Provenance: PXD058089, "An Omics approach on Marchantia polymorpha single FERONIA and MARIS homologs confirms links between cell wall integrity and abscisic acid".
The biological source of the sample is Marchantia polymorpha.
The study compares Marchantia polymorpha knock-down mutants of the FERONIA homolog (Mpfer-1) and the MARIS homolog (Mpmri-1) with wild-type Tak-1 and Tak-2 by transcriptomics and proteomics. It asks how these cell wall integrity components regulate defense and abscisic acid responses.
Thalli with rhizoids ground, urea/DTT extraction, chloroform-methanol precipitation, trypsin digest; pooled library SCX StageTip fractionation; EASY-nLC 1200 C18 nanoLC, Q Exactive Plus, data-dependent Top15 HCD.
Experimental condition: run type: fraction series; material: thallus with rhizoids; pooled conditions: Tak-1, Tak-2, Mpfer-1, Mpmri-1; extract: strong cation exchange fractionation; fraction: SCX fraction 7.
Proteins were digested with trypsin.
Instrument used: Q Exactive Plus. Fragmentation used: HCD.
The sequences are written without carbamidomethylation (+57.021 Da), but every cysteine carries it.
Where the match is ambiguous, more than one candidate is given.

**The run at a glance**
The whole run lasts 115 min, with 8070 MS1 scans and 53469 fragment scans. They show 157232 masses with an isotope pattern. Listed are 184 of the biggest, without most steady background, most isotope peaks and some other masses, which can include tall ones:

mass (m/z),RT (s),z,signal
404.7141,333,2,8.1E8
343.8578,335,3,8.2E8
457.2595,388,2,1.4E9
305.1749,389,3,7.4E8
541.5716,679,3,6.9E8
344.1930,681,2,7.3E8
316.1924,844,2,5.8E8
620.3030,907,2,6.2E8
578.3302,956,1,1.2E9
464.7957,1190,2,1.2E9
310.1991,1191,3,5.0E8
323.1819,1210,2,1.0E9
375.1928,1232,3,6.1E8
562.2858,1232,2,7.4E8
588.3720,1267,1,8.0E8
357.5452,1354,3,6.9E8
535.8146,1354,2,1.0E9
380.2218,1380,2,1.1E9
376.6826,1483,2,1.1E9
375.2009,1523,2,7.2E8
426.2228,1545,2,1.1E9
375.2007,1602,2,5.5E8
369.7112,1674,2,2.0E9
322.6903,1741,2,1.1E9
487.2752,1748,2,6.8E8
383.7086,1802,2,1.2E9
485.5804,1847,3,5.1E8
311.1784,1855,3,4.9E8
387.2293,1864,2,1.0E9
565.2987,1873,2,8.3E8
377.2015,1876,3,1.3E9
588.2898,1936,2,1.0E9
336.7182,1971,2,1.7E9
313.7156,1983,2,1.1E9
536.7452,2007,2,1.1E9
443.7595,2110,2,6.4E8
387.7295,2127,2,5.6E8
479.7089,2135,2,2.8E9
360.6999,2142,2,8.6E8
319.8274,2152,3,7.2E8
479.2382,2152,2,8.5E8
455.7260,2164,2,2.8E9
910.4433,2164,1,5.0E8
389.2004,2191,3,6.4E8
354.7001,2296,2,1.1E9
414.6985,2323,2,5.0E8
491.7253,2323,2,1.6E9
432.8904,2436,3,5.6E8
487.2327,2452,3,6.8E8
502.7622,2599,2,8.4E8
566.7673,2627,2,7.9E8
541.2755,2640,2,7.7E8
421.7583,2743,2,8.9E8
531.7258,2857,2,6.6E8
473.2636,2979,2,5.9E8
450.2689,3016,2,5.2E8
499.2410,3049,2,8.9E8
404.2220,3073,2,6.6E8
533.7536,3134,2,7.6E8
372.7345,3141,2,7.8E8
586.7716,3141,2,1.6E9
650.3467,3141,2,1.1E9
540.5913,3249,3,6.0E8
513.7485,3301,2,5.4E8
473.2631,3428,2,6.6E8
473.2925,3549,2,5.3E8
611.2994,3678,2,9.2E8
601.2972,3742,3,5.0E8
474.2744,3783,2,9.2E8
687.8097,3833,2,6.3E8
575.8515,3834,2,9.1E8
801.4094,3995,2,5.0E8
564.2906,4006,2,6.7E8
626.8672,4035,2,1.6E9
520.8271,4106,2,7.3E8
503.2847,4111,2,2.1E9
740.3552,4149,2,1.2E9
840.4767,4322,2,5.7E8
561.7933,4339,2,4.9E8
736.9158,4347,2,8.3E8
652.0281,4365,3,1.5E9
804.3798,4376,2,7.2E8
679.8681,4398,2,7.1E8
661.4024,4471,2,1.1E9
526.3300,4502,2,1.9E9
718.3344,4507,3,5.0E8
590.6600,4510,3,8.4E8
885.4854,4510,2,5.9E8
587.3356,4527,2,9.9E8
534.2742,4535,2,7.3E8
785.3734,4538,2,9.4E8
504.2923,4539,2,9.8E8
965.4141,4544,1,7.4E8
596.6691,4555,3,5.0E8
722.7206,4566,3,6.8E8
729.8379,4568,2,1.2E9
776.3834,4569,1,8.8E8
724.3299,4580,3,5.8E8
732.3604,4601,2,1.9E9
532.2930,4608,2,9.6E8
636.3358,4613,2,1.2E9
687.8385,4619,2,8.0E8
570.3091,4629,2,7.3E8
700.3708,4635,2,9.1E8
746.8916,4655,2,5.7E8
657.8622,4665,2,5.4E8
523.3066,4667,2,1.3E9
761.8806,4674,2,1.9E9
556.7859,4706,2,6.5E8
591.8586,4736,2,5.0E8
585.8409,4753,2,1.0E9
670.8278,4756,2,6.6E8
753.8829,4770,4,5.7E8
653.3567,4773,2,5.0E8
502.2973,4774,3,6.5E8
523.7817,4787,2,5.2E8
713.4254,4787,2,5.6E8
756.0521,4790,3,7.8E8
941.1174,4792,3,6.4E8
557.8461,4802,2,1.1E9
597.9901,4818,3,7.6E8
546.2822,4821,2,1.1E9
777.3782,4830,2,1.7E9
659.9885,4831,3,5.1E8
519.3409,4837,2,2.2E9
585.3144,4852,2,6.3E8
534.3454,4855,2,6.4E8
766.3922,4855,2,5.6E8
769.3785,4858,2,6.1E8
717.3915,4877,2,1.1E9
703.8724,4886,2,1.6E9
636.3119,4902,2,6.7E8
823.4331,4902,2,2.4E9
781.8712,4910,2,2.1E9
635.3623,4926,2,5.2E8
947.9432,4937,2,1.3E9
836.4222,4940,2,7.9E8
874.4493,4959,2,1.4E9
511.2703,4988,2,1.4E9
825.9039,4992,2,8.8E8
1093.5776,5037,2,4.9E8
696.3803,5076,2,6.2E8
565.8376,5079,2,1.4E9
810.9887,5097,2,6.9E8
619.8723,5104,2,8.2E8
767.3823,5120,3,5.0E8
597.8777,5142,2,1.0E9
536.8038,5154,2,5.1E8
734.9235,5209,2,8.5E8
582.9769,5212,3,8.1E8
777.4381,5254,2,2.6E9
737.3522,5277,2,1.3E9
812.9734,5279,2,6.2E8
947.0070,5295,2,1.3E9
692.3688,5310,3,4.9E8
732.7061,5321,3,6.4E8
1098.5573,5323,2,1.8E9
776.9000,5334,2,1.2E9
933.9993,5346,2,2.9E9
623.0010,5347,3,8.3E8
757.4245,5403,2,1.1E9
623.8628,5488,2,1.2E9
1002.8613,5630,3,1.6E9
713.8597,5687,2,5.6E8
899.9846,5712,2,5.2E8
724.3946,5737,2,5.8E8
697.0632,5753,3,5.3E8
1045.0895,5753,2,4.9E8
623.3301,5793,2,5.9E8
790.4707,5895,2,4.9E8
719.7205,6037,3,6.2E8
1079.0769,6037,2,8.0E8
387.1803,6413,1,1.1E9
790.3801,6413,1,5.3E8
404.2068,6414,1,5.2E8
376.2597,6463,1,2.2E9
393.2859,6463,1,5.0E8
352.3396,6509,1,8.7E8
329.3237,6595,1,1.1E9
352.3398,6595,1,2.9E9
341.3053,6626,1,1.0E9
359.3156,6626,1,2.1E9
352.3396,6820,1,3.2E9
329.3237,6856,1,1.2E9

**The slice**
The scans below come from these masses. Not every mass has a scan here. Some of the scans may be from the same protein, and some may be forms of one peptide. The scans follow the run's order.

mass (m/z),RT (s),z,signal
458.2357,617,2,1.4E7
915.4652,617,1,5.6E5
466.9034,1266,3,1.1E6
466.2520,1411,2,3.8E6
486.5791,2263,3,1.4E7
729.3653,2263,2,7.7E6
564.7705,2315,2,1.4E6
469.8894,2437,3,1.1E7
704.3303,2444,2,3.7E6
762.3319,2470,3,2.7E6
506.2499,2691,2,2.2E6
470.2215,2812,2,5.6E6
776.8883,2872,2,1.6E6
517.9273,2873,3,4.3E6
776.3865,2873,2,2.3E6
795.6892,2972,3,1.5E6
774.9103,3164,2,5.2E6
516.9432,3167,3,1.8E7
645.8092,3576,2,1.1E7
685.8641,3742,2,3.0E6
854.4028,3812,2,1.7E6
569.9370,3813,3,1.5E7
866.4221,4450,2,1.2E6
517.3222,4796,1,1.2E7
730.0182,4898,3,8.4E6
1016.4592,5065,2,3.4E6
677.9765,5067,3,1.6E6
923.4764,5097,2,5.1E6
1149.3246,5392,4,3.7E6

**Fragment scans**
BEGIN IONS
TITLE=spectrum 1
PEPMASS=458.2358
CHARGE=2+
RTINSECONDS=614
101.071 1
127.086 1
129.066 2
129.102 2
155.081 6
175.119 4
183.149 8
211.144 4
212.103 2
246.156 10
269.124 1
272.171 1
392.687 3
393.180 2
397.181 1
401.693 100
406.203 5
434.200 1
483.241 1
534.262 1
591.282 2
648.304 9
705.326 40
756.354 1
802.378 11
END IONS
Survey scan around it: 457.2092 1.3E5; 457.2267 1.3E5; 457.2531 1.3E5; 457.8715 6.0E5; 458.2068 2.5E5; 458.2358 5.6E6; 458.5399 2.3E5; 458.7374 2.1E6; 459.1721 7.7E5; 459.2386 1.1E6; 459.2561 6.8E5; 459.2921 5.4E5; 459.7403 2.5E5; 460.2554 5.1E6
Interpretation: LPGGGQGSSR (99%)
Peak assignments:
ion	m/z
imm(Q)	101.07
internal-PG-CO	127.09
internal-PG	155.08
y1	175.12
a2	183.15
b2	211.14
internal-PGG	212.10
internal-PGGG	269.12
y9-H2O++	392.69
y9-NH3++	393.18
internal-PGGGQ	397.18
y9++	401.69
y4	406.20
y5	534.26
y6	591.28
y7	648.30
y8	705.33
y9	802.38

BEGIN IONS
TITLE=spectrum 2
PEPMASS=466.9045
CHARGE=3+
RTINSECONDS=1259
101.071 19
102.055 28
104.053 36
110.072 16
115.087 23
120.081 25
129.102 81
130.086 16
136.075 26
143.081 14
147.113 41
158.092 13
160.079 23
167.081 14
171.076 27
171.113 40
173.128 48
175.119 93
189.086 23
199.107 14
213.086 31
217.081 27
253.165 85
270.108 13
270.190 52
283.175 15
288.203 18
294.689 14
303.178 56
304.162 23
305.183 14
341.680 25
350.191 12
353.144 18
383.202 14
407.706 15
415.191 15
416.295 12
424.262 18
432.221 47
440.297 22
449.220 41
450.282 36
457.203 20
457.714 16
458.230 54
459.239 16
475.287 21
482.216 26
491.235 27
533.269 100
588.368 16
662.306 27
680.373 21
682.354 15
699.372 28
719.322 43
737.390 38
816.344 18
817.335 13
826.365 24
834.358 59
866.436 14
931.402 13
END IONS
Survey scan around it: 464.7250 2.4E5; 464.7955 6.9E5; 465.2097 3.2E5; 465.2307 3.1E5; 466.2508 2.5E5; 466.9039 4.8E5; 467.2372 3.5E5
Interpretation: IRPTPN[+0.9840]GETQER (99%)
Peak assignments:
ion	m/z
imm(Q)	101.07
imm(E)	102.06
y1-NH3	158.09
internal-PT-CO	171.11
y1	175.12
internal-PT	199.11
internal-PN[+0.9840]	213.09
b2-NH3	253.17
internal-PN[+0.9840]G	270.11
b2	270.19
b5++	283.18
y2	304.16
y3-NH3	415.19
y3	432.22
b4-H2O	450.28
y8-H2O++	457.20
y4	533.27
y5	662.31
b6	680.37
y6	719.32
b7	737.39
y7-H2O	816.34
y7-NH3	817.34
y7	834.36
b8	866.44
y8	931.40

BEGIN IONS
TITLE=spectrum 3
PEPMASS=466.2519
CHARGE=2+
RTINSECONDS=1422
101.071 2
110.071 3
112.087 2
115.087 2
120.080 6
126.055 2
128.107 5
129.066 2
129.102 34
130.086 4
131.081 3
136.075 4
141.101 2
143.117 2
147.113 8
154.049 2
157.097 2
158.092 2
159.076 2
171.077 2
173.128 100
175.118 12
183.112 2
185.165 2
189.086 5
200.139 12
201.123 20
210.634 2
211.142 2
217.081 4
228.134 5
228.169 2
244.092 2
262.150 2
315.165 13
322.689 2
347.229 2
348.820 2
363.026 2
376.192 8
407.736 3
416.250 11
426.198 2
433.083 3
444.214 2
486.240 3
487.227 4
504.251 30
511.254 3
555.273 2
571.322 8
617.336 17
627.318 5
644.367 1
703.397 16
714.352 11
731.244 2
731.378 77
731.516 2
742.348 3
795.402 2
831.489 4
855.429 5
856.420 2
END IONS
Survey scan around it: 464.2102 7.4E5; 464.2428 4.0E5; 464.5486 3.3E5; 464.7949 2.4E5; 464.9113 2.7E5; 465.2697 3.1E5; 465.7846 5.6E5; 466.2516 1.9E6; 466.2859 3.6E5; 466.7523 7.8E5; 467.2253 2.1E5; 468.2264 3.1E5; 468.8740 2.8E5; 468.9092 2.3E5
Interpretation: SINIQNSR (99%)
Peak assignments:
ion	m/z
imm(Q)	101.07
imm(R-NH3)	112.09
y1-NH3	158.09
a2	173.13
y1	175.12
b2-H2O	183.11
internal-IN-CO	200.14
b2	201.12
internal-IN	228.13
y2	262.15
b3	315.17
y3	376.19
y4-H2O	486.24
y4-NH3	487.23
y4	504.25
y5	617.34
y6-NH3	714.35
y6	731.38

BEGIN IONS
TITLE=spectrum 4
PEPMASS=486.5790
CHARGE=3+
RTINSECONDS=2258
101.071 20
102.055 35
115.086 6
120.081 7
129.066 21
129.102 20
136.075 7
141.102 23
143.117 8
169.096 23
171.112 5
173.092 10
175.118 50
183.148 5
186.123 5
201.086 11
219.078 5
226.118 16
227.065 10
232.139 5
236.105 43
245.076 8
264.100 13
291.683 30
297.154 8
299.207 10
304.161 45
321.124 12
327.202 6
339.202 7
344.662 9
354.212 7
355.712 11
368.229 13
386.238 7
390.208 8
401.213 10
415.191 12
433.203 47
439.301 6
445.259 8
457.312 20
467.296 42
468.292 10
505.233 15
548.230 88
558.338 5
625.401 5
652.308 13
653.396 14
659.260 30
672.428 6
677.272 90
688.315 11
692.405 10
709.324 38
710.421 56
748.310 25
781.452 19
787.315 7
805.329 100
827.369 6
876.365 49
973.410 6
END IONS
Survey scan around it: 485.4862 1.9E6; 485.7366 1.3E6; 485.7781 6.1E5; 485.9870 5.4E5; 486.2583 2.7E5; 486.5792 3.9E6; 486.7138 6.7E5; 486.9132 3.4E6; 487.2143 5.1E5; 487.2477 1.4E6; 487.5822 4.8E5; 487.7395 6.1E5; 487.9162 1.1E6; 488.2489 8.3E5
Interpretation: KGLSVPAGAEDEER (99%)
Peak assignments:
ion	m/z
internal-AG-CO	101.07
imm(E)	102.06
internal-AG	129.07
b3-H2O++	141.10
internal-GL-CO	143.12
b2-NH3	169.10
internal-GL	171.11
internal-AE-CO	173.09
y1	175.12
b2	186.12
internal-AE	201.09
internal-PAG	226.12
internal-ED-H2O	227.07
internal-ED	245.08
b6++	291.68
internal-PAGA	297.15
b3	299.21
y2	304.16
b7++	327.20
b8++	355.71
b4-H2O	368.23
b4	386.24
y3-H2O	415.19
y3	433.20
b5-H2O	467.30
y4	548.23
a7	625.40
b7	653.40
y5-H2O	659.26
y5	677.27
b8-H2O	692.41
b8	710.42
y6	748.31
b9	781.45
y7-H2O	787.32
y7	805.33
y8	876.37
y9	973.41

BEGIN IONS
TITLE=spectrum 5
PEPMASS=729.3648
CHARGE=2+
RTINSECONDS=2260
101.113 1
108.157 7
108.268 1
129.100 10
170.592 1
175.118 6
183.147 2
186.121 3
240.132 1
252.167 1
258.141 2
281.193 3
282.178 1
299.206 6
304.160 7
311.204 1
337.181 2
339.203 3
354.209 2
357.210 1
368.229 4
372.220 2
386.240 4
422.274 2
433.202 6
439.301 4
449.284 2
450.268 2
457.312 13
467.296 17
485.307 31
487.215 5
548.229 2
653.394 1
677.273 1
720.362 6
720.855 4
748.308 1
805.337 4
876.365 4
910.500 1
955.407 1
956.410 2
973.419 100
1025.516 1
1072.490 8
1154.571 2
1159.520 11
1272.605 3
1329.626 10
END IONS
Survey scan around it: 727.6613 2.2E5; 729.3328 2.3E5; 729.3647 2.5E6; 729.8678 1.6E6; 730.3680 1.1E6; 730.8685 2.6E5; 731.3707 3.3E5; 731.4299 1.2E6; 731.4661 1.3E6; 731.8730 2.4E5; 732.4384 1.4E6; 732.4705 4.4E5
The same neutral mass as scan 4, in a different charge state and at about the same time. The peaks in common include that scan's y2, y3, y4, y5, y6, y7, y8 and y9.
Interpretation: KGLSVPAGAEDEER (99%)
Peak assignments:
ion	m/z
y1	175.12
b2	186.12
b3-H2O	281.19
b3-NH3	282.18
b3	299.21
y2	304.16
internal-GLSV	357.21
b4-H2O	368.23
b4	386.24
y3	433.20
a5	457.31
b5-H2O	467.30
b5	485.31
y9++	487.22
y4	548.23
b7	653.39
y5	677.27
prec-H2O++	720.36
prec-NH3++	720.86
y6	748.31
y7	805.34
y8	876.37
b10	910.50
y9-H2O	955.41
y9-H2O isotope	956.41
y9	973.42
b11	1025.52
y10	1072.49
b12	1154.57
y11	1159.52
y12	1272.61
y13	1329.63

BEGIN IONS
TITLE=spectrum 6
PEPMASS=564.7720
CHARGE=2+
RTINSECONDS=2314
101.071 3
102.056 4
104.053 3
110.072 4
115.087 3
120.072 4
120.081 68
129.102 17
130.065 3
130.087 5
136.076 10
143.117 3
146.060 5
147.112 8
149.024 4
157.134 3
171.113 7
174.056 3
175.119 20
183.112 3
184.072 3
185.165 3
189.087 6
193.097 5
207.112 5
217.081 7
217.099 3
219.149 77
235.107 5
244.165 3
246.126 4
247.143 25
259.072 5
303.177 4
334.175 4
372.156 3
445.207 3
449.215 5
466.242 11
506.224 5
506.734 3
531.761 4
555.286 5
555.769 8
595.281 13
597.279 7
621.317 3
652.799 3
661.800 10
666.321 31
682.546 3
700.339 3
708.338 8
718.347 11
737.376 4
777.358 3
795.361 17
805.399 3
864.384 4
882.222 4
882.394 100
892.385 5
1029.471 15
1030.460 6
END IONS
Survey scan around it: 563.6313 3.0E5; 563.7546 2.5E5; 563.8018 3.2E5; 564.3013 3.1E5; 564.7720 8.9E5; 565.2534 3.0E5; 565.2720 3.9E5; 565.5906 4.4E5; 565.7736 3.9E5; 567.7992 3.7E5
Interpretation: VFSEAEYQR (99%)
Peak assignments:
ion	m/z
imm(Q)	101.07
imm(E)	102.06
imm(F)	120.08
imm(Y)	136.08
y1	175.12
internal-SE-CO	189.09
internal-FS-CO	207.11
internal-SE	217.08
a2	219.15
internal-FS	235.11
b2	247.14
y2	303.18
b3	334.18
b4-H2O	445.21
y3-NH3	449.22
y3	466.24
y8-H2O++	506.22
y4	595.28
y5	666.32
y6-H2O	777.36
y6	795.36
y7-H2O	864.38
y7	882.39
y8	1029.47

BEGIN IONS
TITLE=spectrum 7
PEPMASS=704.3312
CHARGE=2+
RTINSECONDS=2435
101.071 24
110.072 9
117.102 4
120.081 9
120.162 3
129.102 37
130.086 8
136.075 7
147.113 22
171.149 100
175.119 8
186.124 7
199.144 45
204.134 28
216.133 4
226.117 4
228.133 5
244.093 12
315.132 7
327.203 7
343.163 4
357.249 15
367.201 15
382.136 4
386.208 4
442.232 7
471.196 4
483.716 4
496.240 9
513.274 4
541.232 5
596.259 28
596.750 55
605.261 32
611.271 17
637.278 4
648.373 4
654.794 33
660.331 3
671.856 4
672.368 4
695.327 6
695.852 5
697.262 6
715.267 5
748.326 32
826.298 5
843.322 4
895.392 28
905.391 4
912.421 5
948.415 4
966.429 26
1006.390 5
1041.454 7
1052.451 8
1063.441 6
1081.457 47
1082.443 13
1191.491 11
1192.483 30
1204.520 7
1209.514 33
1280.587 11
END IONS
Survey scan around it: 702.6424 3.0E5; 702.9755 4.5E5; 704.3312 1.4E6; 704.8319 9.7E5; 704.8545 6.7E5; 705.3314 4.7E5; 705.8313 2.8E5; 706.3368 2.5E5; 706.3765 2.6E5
Interpretation: VVQDAFHDEYGK (99%)
Peak assignments:
ion	m/z
imm(Q)	101.07
imm(H)	110.07
imm(F)	120.08
y1-H2O	129.10
y1-NH3	130.09
imm(Y)	136.08
y1	147.11
a2	171.15
y2-H2O	186.12
b2	199.14
y2	204.13
internal-VQ	228.13
internal-QD	244.09
internal-QDA	315.13
b3	327.20
internal-VQD	343.16
y3	367.20
internal-HDE	382.14
b4	442.23
internal-DAFH	471.20
y8++	483.72
y4	496.24
y9++	541.23
y10-H2O++	596.26
y10-NH3++	596.75
y10++	605.26
y5	611.27
y11++	654.79
b6	660.33
prec-H2O++	695.33
y6	748.33
y7	895.39
b8	912.42
y8-H2O	948.42
y8	966.43
b9	1041.45
y9-H2O	1063.44
y9	1081.46
y10-H2O	1191.49
y10-NH3	1192.48
b10	1204.52
y10	1209.51

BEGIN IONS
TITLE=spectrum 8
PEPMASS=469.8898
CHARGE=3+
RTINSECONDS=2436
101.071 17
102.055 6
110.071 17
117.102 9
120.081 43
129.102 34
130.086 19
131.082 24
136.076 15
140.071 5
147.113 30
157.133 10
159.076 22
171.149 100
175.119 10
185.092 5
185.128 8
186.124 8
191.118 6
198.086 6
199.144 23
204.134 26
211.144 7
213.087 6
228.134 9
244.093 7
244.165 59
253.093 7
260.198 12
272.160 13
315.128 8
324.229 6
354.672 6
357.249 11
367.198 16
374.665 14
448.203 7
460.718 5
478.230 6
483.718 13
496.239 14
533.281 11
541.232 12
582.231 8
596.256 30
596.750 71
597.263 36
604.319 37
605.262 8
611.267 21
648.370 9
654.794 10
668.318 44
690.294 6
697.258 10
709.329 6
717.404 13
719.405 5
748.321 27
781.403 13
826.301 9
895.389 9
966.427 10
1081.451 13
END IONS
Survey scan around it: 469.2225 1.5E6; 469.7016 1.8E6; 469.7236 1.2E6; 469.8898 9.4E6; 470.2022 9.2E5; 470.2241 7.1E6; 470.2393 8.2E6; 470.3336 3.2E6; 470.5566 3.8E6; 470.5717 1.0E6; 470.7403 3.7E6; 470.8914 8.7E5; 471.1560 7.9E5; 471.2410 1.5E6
The same neutral mass as scan 7, at another charge and at about the same time. Shared peaks include that scan's y6, y7, y8, y8++, y9, y9++, y10++ and y11++.
Interpretation: VVQDAFHDEYGK (99%)
Peak assignments:
ion	m/z
imm(Q)	101.07
imm(E)	102.06
imm(H)	110.07
imm(F)	120.08
y1-H2O	129.10
y1-NH3	130.09
imm(Y)	136.08
y1	147.11
a2	171.15
y2-H2O	186.12
b2	199.14
y2	204.13
internal-VQ	228.13
internal-QD	244.09
internal-HD	253.09
internal-QDA	315.13
y3	367.20
y6++	374.67
y7++	448.20
y4-H2O	478.23
y8++	483.72
y4	496.24
y9++	541.23
y10-H2O++	596.26
y10-NH3++	596.75
y10++	605.26
y5	611.27
y11++	654.79
y6	748.32
y7	895.39
y8	966.43
y9	1081.45

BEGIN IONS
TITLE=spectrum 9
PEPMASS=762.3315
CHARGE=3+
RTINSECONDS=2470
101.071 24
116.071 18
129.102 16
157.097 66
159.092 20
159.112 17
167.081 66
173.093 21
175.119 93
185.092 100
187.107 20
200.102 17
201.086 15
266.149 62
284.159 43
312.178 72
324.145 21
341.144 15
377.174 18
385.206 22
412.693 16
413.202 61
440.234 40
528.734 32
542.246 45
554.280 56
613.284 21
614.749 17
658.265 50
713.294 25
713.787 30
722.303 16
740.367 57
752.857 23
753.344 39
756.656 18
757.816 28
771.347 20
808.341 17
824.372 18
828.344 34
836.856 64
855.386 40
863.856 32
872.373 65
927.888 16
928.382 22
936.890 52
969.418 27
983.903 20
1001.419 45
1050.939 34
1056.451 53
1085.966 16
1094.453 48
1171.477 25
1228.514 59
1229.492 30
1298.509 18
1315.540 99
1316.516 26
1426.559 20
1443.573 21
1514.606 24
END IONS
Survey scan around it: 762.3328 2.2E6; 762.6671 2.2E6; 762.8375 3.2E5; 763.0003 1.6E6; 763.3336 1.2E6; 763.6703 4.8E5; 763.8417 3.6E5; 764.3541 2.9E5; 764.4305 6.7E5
Interpretation: PSVEEAGTAQSGDSNDWNQHR (99%)
Peak assignments:
ion	m/z
imm(Q)	101.07
a2	157.10
imm(W)	159.09
internal-SV-CO	159.11
b2-H2O	167.08
internal-TA	173.09
y1	175.12
b2	185.09
internal-SV	187.11
internal-AQ	200.10
internal-EA	201.09
b3-H2O	266.15
b3	284.16
y2	312.18
a4	385.21
b4	413.20
y3	440.23
y8++	528.73
b5	542.25
y4	554.28
b6	613.28
y10++	614.75
y11++	658.27
y12-H2O++	713.29
y12-NH3++	713.79
y12++	722.30
y5	740.37
b8-H2O	753.34
prec-NH3+++	756.66
y13++	757.82
b8	771.35
y14++	808.34
b9-H2O	824.37
y15-NH3++	828.34
y15++	836.86
y6	855.39
y16-NH3++	863.86
y16++	872.37
y17-H2O++	927.89
y17-NH3++	928.38
y17++	936.89
y7	969.42
y18++	1001.42
y19++	1050.94
y8	1056.45
y20-NH3++	1085.97
y20++	1094.45
y9	1171.48
y10	1228.51
y11-NH3	1298.51
y11	1315.54
y12-NH3	1426.56
y12	1443.57
y13	1514.61

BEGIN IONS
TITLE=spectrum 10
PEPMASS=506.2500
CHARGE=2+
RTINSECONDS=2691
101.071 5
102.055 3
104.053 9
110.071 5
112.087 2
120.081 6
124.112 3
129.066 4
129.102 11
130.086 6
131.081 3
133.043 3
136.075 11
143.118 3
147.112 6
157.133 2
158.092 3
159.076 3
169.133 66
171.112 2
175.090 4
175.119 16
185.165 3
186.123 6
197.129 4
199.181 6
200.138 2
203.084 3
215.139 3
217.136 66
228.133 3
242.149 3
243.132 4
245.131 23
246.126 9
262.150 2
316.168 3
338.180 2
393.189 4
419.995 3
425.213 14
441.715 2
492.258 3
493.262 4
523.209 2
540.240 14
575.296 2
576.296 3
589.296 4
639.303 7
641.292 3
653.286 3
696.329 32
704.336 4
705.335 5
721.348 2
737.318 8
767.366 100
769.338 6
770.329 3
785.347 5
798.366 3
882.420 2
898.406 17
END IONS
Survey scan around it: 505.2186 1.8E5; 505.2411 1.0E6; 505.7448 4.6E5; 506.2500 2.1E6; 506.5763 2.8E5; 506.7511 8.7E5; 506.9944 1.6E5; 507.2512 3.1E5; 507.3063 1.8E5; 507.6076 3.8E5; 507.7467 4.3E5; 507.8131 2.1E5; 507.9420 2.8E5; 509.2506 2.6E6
Interpretation: LMAGVDYSR (99%)
Peak assignments:
ion	m/z
internal-AG-CO	101.07
imm(M)	104.05
imm(R-NH3)	112.09
internal-AG	129.07
imm(Y)	136.08
y1-NH3	158.09
internal-MA-CO	175.09
y1	175.12
internal-MA	203.08
a2	217.14
internal-AGV	228.13
b2	245.13
y2	262.15
b3	316.17
y3	425.21
y4-NH3	523.21
y4	540.24
y5	639.30
y6	696.33
y7	767.37
y8	898.41

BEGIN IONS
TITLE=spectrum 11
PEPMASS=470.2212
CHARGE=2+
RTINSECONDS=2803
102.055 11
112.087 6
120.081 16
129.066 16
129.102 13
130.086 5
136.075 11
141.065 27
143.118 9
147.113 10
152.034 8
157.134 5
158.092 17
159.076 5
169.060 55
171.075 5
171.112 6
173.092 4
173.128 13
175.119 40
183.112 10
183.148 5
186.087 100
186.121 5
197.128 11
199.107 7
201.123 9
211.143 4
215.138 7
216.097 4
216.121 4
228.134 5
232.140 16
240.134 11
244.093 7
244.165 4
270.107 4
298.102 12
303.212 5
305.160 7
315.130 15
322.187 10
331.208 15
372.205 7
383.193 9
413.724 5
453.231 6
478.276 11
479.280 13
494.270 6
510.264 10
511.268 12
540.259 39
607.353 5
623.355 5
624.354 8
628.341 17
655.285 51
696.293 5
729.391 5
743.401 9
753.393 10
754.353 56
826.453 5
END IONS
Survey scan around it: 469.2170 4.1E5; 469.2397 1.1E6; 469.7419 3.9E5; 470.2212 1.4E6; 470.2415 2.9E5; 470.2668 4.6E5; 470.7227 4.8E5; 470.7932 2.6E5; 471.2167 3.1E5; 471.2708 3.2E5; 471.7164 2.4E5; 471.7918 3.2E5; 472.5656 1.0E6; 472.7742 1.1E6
Interpretation: GQVDSMFR (99%)
Peak assignments:
ion	m/z
imm(R-NH3)	112.09
imm(F)	120.08
a2	158.09
b2-NH3	169.06
y1	175.12
b2	186.09
internal-QV	228.13
y2-NH3	305.16
y2	322.19
y3	453.23
y4	540.26
y5	655.29
y6	754.35

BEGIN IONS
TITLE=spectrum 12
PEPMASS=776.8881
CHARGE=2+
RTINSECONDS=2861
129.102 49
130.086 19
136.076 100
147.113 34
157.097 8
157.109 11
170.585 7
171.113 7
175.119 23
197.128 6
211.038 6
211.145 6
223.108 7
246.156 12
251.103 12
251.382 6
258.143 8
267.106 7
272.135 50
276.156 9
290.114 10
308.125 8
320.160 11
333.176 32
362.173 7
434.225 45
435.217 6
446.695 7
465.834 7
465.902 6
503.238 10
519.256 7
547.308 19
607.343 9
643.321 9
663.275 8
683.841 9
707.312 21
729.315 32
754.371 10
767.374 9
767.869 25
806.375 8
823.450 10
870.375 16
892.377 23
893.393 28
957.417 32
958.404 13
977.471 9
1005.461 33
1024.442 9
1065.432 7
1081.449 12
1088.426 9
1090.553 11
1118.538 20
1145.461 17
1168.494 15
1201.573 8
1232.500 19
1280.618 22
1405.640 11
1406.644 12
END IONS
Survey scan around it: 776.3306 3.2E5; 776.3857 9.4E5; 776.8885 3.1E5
Interpretation: RDPGSTDYILTGEK with an M+1 precursor (99%)
Peak assignments:
ion	m/z
y1-H2O	129.10
y1-NH3	130.09
imm(Y)	136.08
y1	147.11
y2-H2O	258.14
b2	272.14
y2	276.16
y3	333.18
y4	434.23
b8++	446.70
b9++	503.24
y5	547.31
b7	729.32
prec-H2O++	767.37
prec-NH3++	767.87
y7	823.45
b8	892.38
a9	977.47
b9	1005.46
a10	1090.55
b10	1118.54
b11-H2O	1201.57
y12	1280.62
b13	1405.64
b13 isotope	1406.64

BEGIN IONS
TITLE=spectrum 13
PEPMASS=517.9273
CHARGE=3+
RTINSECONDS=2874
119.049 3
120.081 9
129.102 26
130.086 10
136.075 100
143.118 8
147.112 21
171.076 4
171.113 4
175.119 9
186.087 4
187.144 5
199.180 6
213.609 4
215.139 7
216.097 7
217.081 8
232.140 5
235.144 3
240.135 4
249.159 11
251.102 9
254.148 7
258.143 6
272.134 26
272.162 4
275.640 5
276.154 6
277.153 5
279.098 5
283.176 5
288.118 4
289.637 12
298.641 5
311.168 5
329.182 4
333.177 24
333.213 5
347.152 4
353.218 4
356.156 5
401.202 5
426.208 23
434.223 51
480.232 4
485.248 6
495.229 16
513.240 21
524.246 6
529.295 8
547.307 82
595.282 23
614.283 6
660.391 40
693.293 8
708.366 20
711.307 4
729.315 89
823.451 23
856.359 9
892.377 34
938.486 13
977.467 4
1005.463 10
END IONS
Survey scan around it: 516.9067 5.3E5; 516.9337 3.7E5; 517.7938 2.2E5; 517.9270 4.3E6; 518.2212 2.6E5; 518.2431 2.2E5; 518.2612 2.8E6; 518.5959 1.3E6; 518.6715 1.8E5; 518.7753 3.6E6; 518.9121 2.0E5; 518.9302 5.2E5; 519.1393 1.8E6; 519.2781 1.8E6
Interpretation: RDPGSTDYILTGEK (99%)
Peak assignments:
ion	m/z
y1-H2O	129.10
y1-NH3	130.09
imm(Y)	136.08
y1	147.11
internal-LT-CO	187.14
b4++	213.61
internal-LT	215.14
internal-TD	217.08
internal-YI-CO	249.16
internal-DY-CO	251.10
internal-LTG-H2O	254.15
y2-H2O	258.14
b2	272.13
internal-LTG	272.16
y2	276.15
internal-YI	277.15
internal-DY	279.10
internal-TGE	288.12
b6-H2O++	298.64
y3	333.18
b7-H2O++	356.16
internal-LTGE	401.20
b4	426.21
y4	434.22
a5	485.25
b5-H2O	495.23
b5	513.24
y5-H2O	529.30
y5	547.31
b6	614.28
y6	660.39
b7-H2O	711.31
b7	729.32
y7	823.45
b8	892.38
y8	938.49
a9	977.47
b9	1005.46
Looks chimeric with: GGTLIAYEGR (2+), giving y1 175.12, b3 216.10, y2 232.14, b4 329.18, y4 524.25, y5 595.28, y6 708.37

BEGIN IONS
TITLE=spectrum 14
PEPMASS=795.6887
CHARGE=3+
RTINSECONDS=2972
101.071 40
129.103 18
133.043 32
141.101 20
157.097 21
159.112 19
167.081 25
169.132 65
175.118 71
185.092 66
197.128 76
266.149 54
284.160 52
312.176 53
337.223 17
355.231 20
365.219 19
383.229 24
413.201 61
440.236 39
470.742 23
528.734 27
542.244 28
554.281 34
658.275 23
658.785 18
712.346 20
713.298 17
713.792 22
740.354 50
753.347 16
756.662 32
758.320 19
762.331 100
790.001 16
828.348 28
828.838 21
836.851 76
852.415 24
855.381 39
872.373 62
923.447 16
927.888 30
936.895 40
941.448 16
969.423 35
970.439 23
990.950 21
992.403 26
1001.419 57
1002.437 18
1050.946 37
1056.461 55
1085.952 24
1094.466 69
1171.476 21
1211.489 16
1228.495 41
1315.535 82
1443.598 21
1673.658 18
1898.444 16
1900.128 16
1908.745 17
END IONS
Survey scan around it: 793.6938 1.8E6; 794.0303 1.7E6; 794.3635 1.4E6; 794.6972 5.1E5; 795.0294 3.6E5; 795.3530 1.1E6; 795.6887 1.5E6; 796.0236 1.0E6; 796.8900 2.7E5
Interpretation: VPSVEEAGTAQSGDSNDWNQHR with an M+1 precursor (99%)
Peak assignments:
ion	m/z
imm(Q)	101.07
internal-PS-CO	157.10
internal-PS-H2O	167.08
a2	169.13
y1	175.12
internal-PS	185.09
b2	197.13
b3-H2O	266.15
b3	284.16
y2	312.18
a4	355.23
b4-H2O	365.22
b4	383.23
internal-PSVE	413.20
y3	440.24
y8++	528.73
internal-PSVEE	542.24
y4	554.28
y11++	658.28
b7	712.35
y12-H2O++	713.30
y12-NH3++	713.79
y5	740.35
y21+++	762.33
y15-NH3++	828.35
y15++	836.85
b9-H2O	852.42
y6	855.38
y16++	872.37
b10-H2O	923.45
y17-H2O++	927.89
y17++	936.90
b10	941.45
y7	969.42
y18-H2O++	992.40
y18++	1001.42
y19++	1050.95
y8	1056.46
y20-NH3++	1085.95
y20++	1094.47
y9	1171.48
y10-NH3	1211.49
y10	1228.50
y11	1315.54
y12	1443.60

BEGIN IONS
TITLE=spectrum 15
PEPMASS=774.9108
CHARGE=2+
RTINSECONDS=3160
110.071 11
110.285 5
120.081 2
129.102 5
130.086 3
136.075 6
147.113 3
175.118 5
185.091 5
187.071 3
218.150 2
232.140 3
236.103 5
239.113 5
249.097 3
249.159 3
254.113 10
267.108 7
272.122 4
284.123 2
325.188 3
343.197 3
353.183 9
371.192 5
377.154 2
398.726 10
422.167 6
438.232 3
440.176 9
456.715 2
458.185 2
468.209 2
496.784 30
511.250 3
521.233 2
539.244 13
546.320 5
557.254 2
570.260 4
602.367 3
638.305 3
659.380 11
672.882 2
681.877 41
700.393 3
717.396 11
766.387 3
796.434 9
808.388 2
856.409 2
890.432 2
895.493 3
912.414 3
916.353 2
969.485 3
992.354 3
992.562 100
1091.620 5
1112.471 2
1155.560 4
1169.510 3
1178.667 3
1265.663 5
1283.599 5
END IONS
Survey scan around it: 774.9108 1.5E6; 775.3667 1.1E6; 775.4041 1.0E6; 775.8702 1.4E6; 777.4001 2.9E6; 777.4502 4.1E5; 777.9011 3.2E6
Interpretation: DAPSSVPVHGGVTIGR (99%)
Peak assignments:
ion	m/z
imm(H)	110.07
y1	175.12
internal-PS	185.09
b2	187.07
y2	232.14
internal-PSS-H2O	254.11
internal-PSS	272.12
b3	284.12
internal-PSSV	371.19
y8++	398.73
b5-H2O	440.18
b5	458.19
y10++	496.78
b6-H2O	539.24
y11++	546.32
b6	557.25
y6	602.37
y7	659.38
y14++	681.88
y15++	717.40
prec-NH3++	766.39
y8	796.43
b9	890.43
y10	992.56
y11	1091.62
y12	1178.67

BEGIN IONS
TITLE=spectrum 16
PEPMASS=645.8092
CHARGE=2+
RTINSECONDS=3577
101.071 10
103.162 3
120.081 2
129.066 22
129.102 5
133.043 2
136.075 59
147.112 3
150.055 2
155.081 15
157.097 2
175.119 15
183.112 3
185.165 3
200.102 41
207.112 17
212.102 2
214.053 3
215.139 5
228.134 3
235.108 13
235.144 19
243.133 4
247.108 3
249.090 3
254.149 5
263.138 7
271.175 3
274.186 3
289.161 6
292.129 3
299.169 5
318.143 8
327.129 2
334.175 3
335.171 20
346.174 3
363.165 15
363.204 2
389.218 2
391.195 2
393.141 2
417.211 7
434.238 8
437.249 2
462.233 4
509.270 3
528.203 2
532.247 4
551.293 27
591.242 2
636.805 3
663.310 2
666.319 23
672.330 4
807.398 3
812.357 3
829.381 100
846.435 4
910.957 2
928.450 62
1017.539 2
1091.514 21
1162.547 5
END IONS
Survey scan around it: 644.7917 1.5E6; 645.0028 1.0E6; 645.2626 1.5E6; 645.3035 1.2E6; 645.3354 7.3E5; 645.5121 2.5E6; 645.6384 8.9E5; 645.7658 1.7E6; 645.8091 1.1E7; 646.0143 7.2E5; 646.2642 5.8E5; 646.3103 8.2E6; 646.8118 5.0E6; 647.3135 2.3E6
Interpretation: GAAYVYDNYVR (99%)
Peak assignments:
ion	m/z
a2	101.07
b2	129.07
imm(Y)	136.08
y1	175.12
b3	200.10
internal-AY-CO	207.11
internal-AY	235.11
internal-YV-CO	235.14
internal-YV	263.14
y2	274.19
internal-AYV	334.18
a4	335.17
b4	363.17
internal-YDN	393.14
a5	434.24
y3	437.25
b5	462.23
y4	551.29
prec-H2O++	636.81
y5	666.32
y6-NH3	812.36
y6	829.38
y7	928.45
y8	1091.51
y9	1162.55

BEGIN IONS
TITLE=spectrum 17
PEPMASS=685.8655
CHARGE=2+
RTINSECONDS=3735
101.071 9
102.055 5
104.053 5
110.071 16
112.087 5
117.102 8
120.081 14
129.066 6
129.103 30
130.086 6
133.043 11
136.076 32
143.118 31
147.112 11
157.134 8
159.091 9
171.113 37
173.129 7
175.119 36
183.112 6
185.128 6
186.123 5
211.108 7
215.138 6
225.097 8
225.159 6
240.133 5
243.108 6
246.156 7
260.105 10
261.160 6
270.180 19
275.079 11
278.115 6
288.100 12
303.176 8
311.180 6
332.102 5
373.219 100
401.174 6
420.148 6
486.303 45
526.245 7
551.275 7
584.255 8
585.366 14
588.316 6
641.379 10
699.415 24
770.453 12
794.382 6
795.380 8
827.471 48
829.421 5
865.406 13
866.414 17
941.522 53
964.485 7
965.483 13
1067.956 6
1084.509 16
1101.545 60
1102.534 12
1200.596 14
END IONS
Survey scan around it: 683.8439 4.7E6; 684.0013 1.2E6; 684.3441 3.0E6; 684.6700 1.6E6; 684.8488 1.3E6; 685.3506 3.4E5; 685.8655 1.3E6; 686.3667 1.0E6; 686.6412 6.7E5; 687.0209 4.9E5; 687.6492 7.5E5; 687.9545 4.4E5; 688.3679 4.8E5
Interpretation: GLVCNGANVLPTR (99%)
Peak assignments:
ion	m/z
internal-GA-CO	101.07
imm(R-NH3)	112.09
internal-GA	129.07
imm(C(cam))	133.04
a2	143.12
b2	171.11
y1	175.12
internal-NGA	243.11
internal-VC	260.11
b3	270.18
internal-CN	275.08
internal-CNG	332.10
y3	373.22
y4	486.30
b5-H2O	526.25
y10++	551.28
b6-NH3	584.26
y5	585.37
y6	699.42
y7	770.45
y8	827.47
y9	941.52
y10-NH3	1084.51
y10	1101.55

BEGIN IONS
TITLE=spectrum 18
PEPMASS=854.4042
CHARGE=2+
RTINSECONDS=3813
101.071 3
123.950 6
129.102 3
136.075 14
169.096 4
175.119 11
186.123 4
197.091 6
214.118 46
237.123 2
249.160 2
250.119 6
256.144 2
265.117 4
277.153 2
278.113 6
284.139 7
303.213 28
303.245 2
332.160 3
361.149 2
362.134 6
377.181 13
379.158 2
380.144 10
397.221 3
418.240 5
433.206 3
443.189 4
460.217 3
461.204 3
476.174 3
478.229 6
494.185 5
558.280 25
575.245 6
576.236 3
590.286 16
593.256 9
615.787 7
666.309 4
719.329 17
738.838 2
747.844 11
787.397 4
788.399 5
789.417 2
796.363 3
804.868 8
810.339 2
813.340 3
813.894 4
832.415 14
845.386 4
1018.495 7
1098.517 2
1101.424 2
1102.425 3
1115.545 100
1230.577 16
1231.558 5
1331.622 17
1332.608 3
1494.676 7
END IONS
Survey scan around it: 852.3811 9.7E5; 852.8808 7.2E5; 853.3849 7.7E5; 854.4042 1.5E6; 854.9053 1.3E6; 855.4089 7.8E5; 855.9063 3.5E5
Interpretation: VNYTDPWIEGDDKR (99%)
Peak assignments:
ion	m/z
imm(Y)	136.08
y1	175.12
a2	186.12
b2-NH3	197.09
b2	214.12
internal-YT-CO	237.12
internal-NY-CO	250.12
internal-PW-CO	256.14
internal-YT	265.12
internal-NY	278.11
internal-PW	284.14
y2	303.21
internal-NYT-H2O	361.15
internal-YTD-H2O	362.13
b3	377.18
internal-NYT	379.16
internal-YTD	380.14
internal-PWI	397.22
y3	418.24
b4-H2O	460.22
b4-NH3	461.20
b4	478.23
internal-NYTD	494.19
y9++	558.28
b5-H2O	575.25
b5-NH3	576.24
y5	590.29
b5	593.26
y10++	615.79
y11++	666.31
y6	719.33
y12-H2O++	738.84
y12++	747.84
y13-NH3++	796.36
y13++	804.87
y7	832.42
prec-H2O++	845.39
y8	1018.50
y9-NH3	1098.52
y9	1115.55
y10	1230.58
y11	1331.62
y12	1494.68

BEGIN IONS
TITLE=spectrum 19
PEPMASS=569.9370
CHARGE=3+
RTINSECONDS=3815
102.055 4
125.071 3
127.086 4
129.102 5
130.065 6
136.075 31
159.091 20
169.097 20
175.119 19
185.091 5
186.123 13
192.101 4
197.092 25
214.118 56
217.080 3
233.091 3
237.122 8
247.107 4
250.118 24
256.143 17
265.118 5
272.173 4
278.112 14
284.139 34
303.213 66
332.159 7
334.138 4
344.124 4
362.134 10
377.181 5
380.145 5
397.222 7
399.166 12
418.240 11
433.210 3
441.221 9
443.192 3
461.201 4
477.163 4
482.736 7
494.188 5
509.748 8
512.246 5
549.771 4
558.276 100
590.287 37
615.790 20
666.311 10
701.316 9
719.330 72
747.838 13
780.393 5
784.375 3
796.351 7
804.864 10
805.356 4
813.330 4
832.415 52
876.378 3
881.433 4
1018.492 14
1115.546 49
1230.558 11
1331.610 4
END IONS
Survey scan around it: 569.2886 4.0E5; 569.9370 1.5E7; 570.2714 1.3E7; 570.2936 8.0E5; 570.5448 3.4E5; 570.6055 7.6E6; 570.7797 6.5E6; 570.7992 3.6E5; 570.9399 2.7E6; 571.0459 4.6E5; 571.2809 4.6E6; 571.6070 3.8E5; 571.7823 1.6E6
The same neutral mass as scan 18, in a different charge state and at about the same time. The peaks in common include that scan's y8, y9, y9++, y10++, y11, y11++, y12++ and y13++.
Interpretation: VNYTDPWIEGDDKR (99%)
Peak assignments:
ion	m/z
imm(E)	102.06
imm(Y)	136.08
imm(W)	159.09
y1	175.12
a2	186.12
b2-NH3	197.09
b2	214.12
internal-TD	217.08
internal-YT-CO	237.12
internal-YT-H2O	247.11
internal-NY-CO	250.12
internal-PW-CO	256.14
internal-YT	265.12
internal-NY	278.11
internal-PW	284.14
y2	303.21
internal-YTD-H2O	362.13
b3	377.18
internal-YTD	380.15
internal-PWI	397.22
internal-DPW	399.17
y3	418.24
b4-NH3	461.20
internal-NYTD	494.19
y8++	509.75
internal-DPWI	512.25
y9++	558.28
y5	590.29
y10++	615.79
y11++	666.31
y6-H2O	701.32
y6	719.33
y12++	747.84
y13-NH3++	796.35
y13++	804.86
y7	832.42
b7	876.38
y8	1018.49
y9	1115.55
y11	1331.61

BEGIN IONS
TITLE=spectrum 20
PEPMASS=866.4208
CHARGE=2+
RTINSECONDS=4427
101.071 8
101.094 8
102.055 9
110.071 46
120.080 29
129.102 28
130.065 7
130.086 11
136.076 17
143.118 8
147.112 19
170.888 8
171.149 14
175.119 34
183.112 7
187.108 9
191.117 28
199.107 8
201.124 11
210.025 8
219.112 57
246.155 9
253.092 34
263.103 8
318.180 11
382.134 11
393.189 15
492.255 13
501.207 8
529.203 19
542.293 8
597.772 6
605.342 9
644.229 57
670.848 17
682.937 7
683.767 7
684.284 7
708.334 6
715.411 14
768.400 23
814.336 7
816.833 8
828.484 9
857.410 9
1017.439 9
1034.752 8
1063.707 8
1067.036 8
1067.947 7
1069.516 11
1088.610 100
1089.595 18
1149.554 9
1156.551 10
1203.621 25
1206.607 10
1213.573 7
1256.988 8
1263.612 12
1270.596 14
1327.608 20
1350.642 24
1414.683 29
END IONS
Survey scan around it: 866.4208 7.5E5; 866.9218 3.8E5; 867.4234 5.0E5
Interpretation: AFVSGGGSSDVYLVM[+15.9949]AR (99%)
Peak assignments:
ion	m/z
imm(F)	120.08
imm(Y)	136.08
y1	175.12
a2	191.12
b2	219.11
y2	246.16
b3	318.18
y3	393.19
y4	492.26
y5	605.34
y6	768.40
prec-H2O++	857.41
y9	1069.52
y10	1156.55
y12-CH4SO	1206.61
y11	1213.57
y12	1270.60
y13	1327.61
y14	1414.68

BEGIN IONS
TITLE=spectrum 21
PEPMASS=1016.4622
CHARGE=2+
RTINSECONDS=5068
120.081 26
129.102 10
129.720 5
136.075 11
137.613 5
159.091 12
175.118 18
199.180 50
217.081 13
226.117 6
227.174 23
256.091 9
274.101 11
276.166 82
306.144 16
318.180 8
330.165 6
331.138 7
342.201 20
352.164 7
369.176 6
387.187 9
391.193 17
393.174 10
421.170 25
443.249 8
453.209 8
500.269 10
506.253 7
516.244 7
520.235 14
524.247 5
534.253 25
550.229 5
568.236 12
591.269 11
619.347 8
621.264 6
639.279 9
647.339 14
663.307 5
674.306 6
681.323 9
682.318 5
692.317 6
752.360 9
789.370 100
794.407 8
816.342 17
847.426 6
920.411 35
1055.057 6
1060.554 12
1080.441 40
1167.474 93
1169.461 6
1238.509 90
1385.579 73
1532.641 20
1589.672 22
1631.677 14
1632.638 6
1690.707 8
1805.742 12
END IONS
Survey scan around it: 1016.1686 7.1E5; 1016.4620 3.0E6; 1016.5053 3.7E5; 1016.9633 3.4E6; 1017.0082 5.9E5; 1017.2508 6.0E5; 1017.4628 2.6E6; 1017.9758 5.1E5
Interpretation: IIDTGFFASCMPTAEDTR (99%)
Peak assignments:
ion	m/z
imm(F)	120.08
y1	175.12
a2	199.18
internal-DT	217.08
b2	227.17
internal-DTG-H2O	256.09
internal-DTG	274.10
y2	276.17
internal-TGF	306.14
internal-IDT	330.17
b3	342.20
internal-GFF	352.16
internal-IDTG	387.19
y3	391.19
internal-DTGF	421.17
b4	443.25
internal-TGFF	453.21
b5	500.27
y4	520.24
y5	591.27
a6	619.35
b6	647.34
y6-H2O	674.31
y6	692.32
y7	789.37
b7	794.41
b8-H2O	847.43
y8	920.41
y9	1080.44
y10	1167.47
y11	1238.51
y12	1385.58
y13	1532.64
y14	1589.67
y15	1690.71
y16	1805.74

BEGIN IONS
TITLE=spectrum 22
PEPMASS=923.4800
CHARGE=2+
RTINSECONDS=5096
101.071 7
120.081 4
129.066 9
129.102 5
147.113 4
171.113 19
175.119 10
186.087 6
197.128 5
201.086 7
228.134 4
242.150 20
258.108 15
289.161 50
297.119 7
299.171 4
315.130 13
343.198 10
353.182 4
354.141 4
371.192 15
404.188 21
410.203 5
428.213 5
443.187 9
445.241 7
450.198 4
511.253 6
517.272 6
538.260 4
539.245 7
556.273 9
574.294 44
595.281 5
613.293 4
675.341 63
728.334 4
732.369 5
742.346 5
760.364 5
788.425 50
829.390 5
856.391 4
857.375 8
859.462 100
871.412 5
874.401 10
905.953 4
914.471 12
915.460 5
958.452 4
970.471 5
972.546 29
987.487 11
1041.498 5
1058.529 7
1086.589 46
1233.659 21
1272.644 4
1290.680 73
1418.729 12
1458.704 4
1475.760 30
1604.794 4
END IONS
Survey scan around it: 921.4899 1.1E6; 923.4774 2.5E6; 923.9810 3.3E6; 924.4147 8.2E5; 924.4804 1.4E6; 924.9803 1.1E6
Interpretation: IGAEGQGFNIALTGLDGGR (99%)
Peak assignments:
ion	m/z
imm(Q)	101.07
imm(F)	120.08
internal-GA	129.07
b2	171.11
y1	175.12
internal-GQ	186.09
internal-AE	201.09
internal-NI	228.13
b3	242.15
internal-GAE	258.11
y3	289.16
internal-EGQ-H2O	297.12
internal-NIA	299.17
internal-EGQ	315.13
a4	343.20
b4-H2O	353.18
b4	371.19
y4	404.19
b5-H2O	410.20
b5	428.21
y5	517.27
b6-H2O	538.26
b6-NH3	539.25
b6	556.27
y6	574.29
b7-H2O	595.28
b7	613.29
y7	675.34
a8	732.37
b8-H2O	742.35
b8	760.36
y8	788.43
b9-H2O	856.39
b9-NH3	857.38
y9	859.46
b9	874.40
prec-H2O++	914.47
y10	972.55
b10	987.49
b11-NH3	1041.50
b11	1058.53
y11	1086.59
y12	1233.66
y13	1290.68
y14	1418.73
y15	1475.76
y16	1604.79

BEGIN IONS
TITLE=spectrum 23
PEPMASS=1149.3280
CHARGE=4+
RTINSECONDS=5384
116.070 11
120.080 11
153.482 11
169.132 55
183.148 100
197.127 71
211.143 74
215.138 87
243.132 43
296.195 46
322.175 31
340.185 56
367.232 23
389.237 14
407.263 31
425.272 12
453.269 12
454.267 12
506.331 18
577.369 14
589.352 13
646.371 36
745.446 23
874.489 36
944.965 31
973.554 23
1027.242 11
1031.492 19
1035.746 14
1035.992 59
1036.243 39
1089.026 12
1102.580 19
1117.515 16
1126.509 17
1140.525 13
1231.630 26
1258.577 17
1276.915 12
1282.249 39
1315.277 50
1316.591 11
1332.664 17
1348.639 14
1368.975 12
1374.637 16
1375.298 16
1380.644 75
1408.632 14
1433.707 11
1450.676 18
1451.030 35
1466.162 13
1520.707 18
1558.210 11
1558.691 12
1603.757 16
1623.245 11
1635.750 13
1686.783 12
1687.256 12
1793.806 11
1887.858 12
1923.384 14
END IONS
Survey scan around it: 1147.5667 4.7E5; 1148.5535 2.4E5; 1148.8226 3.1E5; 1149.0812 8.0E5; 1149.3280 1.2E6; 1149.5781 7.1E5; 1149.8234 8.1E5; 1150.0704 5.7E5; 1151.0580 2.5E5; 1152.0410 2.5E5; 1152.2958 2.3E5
Interpretation: unassigned

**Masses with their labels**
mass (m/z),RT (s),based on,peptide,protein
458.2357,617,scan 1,LPGGGQGSSR,Bacterial surface antigen (D15) domain-containing protein (A0AAF6AR56)
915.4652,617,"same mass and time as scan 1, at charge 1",LPGGGQGSSR,Bacterial surface antigen (D15) domain-containing protein (A0AAF6AR56)
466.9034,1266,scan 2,IRPTPN[+0.9840]GETQER,HVA22-like protein (A0AAF6AQF4)
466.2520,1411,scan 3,SINIQNSR,Bacterial surface antigen (D15) domain-containing protein (A0AAF6AR56)
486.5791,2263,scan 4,KGLSVPAGAEDEER,Bacterial surface antigen (D15) domain-containing protein (A0AAF6AR56)
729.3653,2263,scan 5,KGLSVPAGAEDEER,Bacterial surface antigen (D15) domain-containing protein (A0AAF6AR56)
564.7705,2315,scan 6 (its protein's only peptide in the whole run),VFSEAEYQR,Sulfatase-modifying factor enzyme domain-containing protein (A0AAF6B1P2) (rests on one peptide)
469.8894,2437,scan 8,VVQDAFHDEYGK,Bacterial surface antigen (D15) domain-containing protein (A0AAF6AR56)
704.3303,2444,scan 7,VVQDAFHDEYGK,Bacterial surface antigen (D15) domain-containing protein (A0AAF6AR56)
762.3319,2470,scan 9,PSVEEAGTAQSGDSNDWNQHR,Acyl-CoA dehydrogenase (A0A176VF98)
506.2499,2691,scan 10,LMAGVDYSR,Bacterial surface antigen (D15) domain-containing protein (A0AAF6AR56)
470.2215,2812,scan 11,GQVDSMFR,Bacterial surface antigen (D15) domain-containing protein (A0AAF6AR56)
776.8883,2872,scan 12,RDPGSTDYILTGEK with an M+1 precursor,Acyl-CoA dehydrogenase (A0A176VF98)
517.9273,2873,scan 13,RDPGSTDYILTGEK,Acyl-CoA dehydrogenase (A0A176VF98)
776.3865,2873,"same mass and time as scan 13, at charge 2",RDPGSTDYILTGEK,Acyl-CoA dehydrogenase (A0A176VF98)
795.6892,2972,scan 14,VPSVEEAGTAQSGDSNDWNQHR with an M+1 precursor,Acyl-CoA dehydrogenase (A0A176VF98)
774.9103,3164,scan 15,DAPSSVPVHGGVTIGR,Bacterial surface antigen (D15) domain-containing protein (A0AAF6AR56)
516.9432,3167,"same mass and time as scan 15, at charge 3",DAPSSVPVHGGVTIGR,Bacterial surface antigen (D15) domain-containing protein (A0AAF6AR56)
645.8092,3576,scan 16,GAAYVYDNYVR,HVA22-like protein (A0AAF6AQF4)
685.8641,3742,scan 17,GLVCNGANVLPTR,Bacterial surface antigen (D15) domain-containing protein (A0AAF6AR56)
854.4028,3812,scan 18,VNYTDPWIEGDDKR,Bacterial surface antigen (D15) domain-containing protein (A0AAF6AR56)
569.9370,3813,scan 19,VNYTDPWIEGDDKR,Bacterial surface antigen (D15) domain-containing protein (A0AAF6AR56)
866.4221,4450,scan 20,AFVSGGGSSDVYLVM[+15.9949]AR,Acyl-CoA dehydrogenase (A0A176VF98)
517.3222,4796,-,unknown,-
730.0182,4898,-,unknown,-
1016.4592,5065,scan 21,IIDTGFFASCMPTAEDTR,Bacterial surface antigen (D15) domain-containing protein (A0AAF6AR56)
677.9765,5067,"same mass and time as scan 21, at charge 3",IIDTGFFASCMPTAEDTR,Bacterial surface antigen (D15) domain-containing protein (A0AAF6AR56)
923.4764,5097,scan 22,IGAEGQGFNIALTGLDGGR,Acyl-CoA dehydrogenase (A0A176VF98)
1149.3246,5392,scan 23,unknown,-

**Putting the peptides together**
- Scans 1, 3, 4, 5, 7, 8, 10, 11, 15, 17, 18, 19 and 21: 10 peptides of Bacterial surface antigen (D15) domain-containing protein (Mp_1g17250, A0AAF6AR56). These scans cover residues 139-162, 212-229, 246-270, 446-467, 471-478 and 490-514 of its 741 residues.
- Scans 2 and 16: 2 peptides of HVA22-like protein (Mp_1g15330, A0AAF6AQF4). These scans cover residues 89-99 and 158-169 of its 170 residues.
- Scans 9, 12, 13, 14, 20 and 22: 5 peptides of Acyl-CoA dehydrogenase (AXG93_960s1360, A0A176VF98). These scans cover residues 38-59, 197-227 and 280-298 of its 405 residues.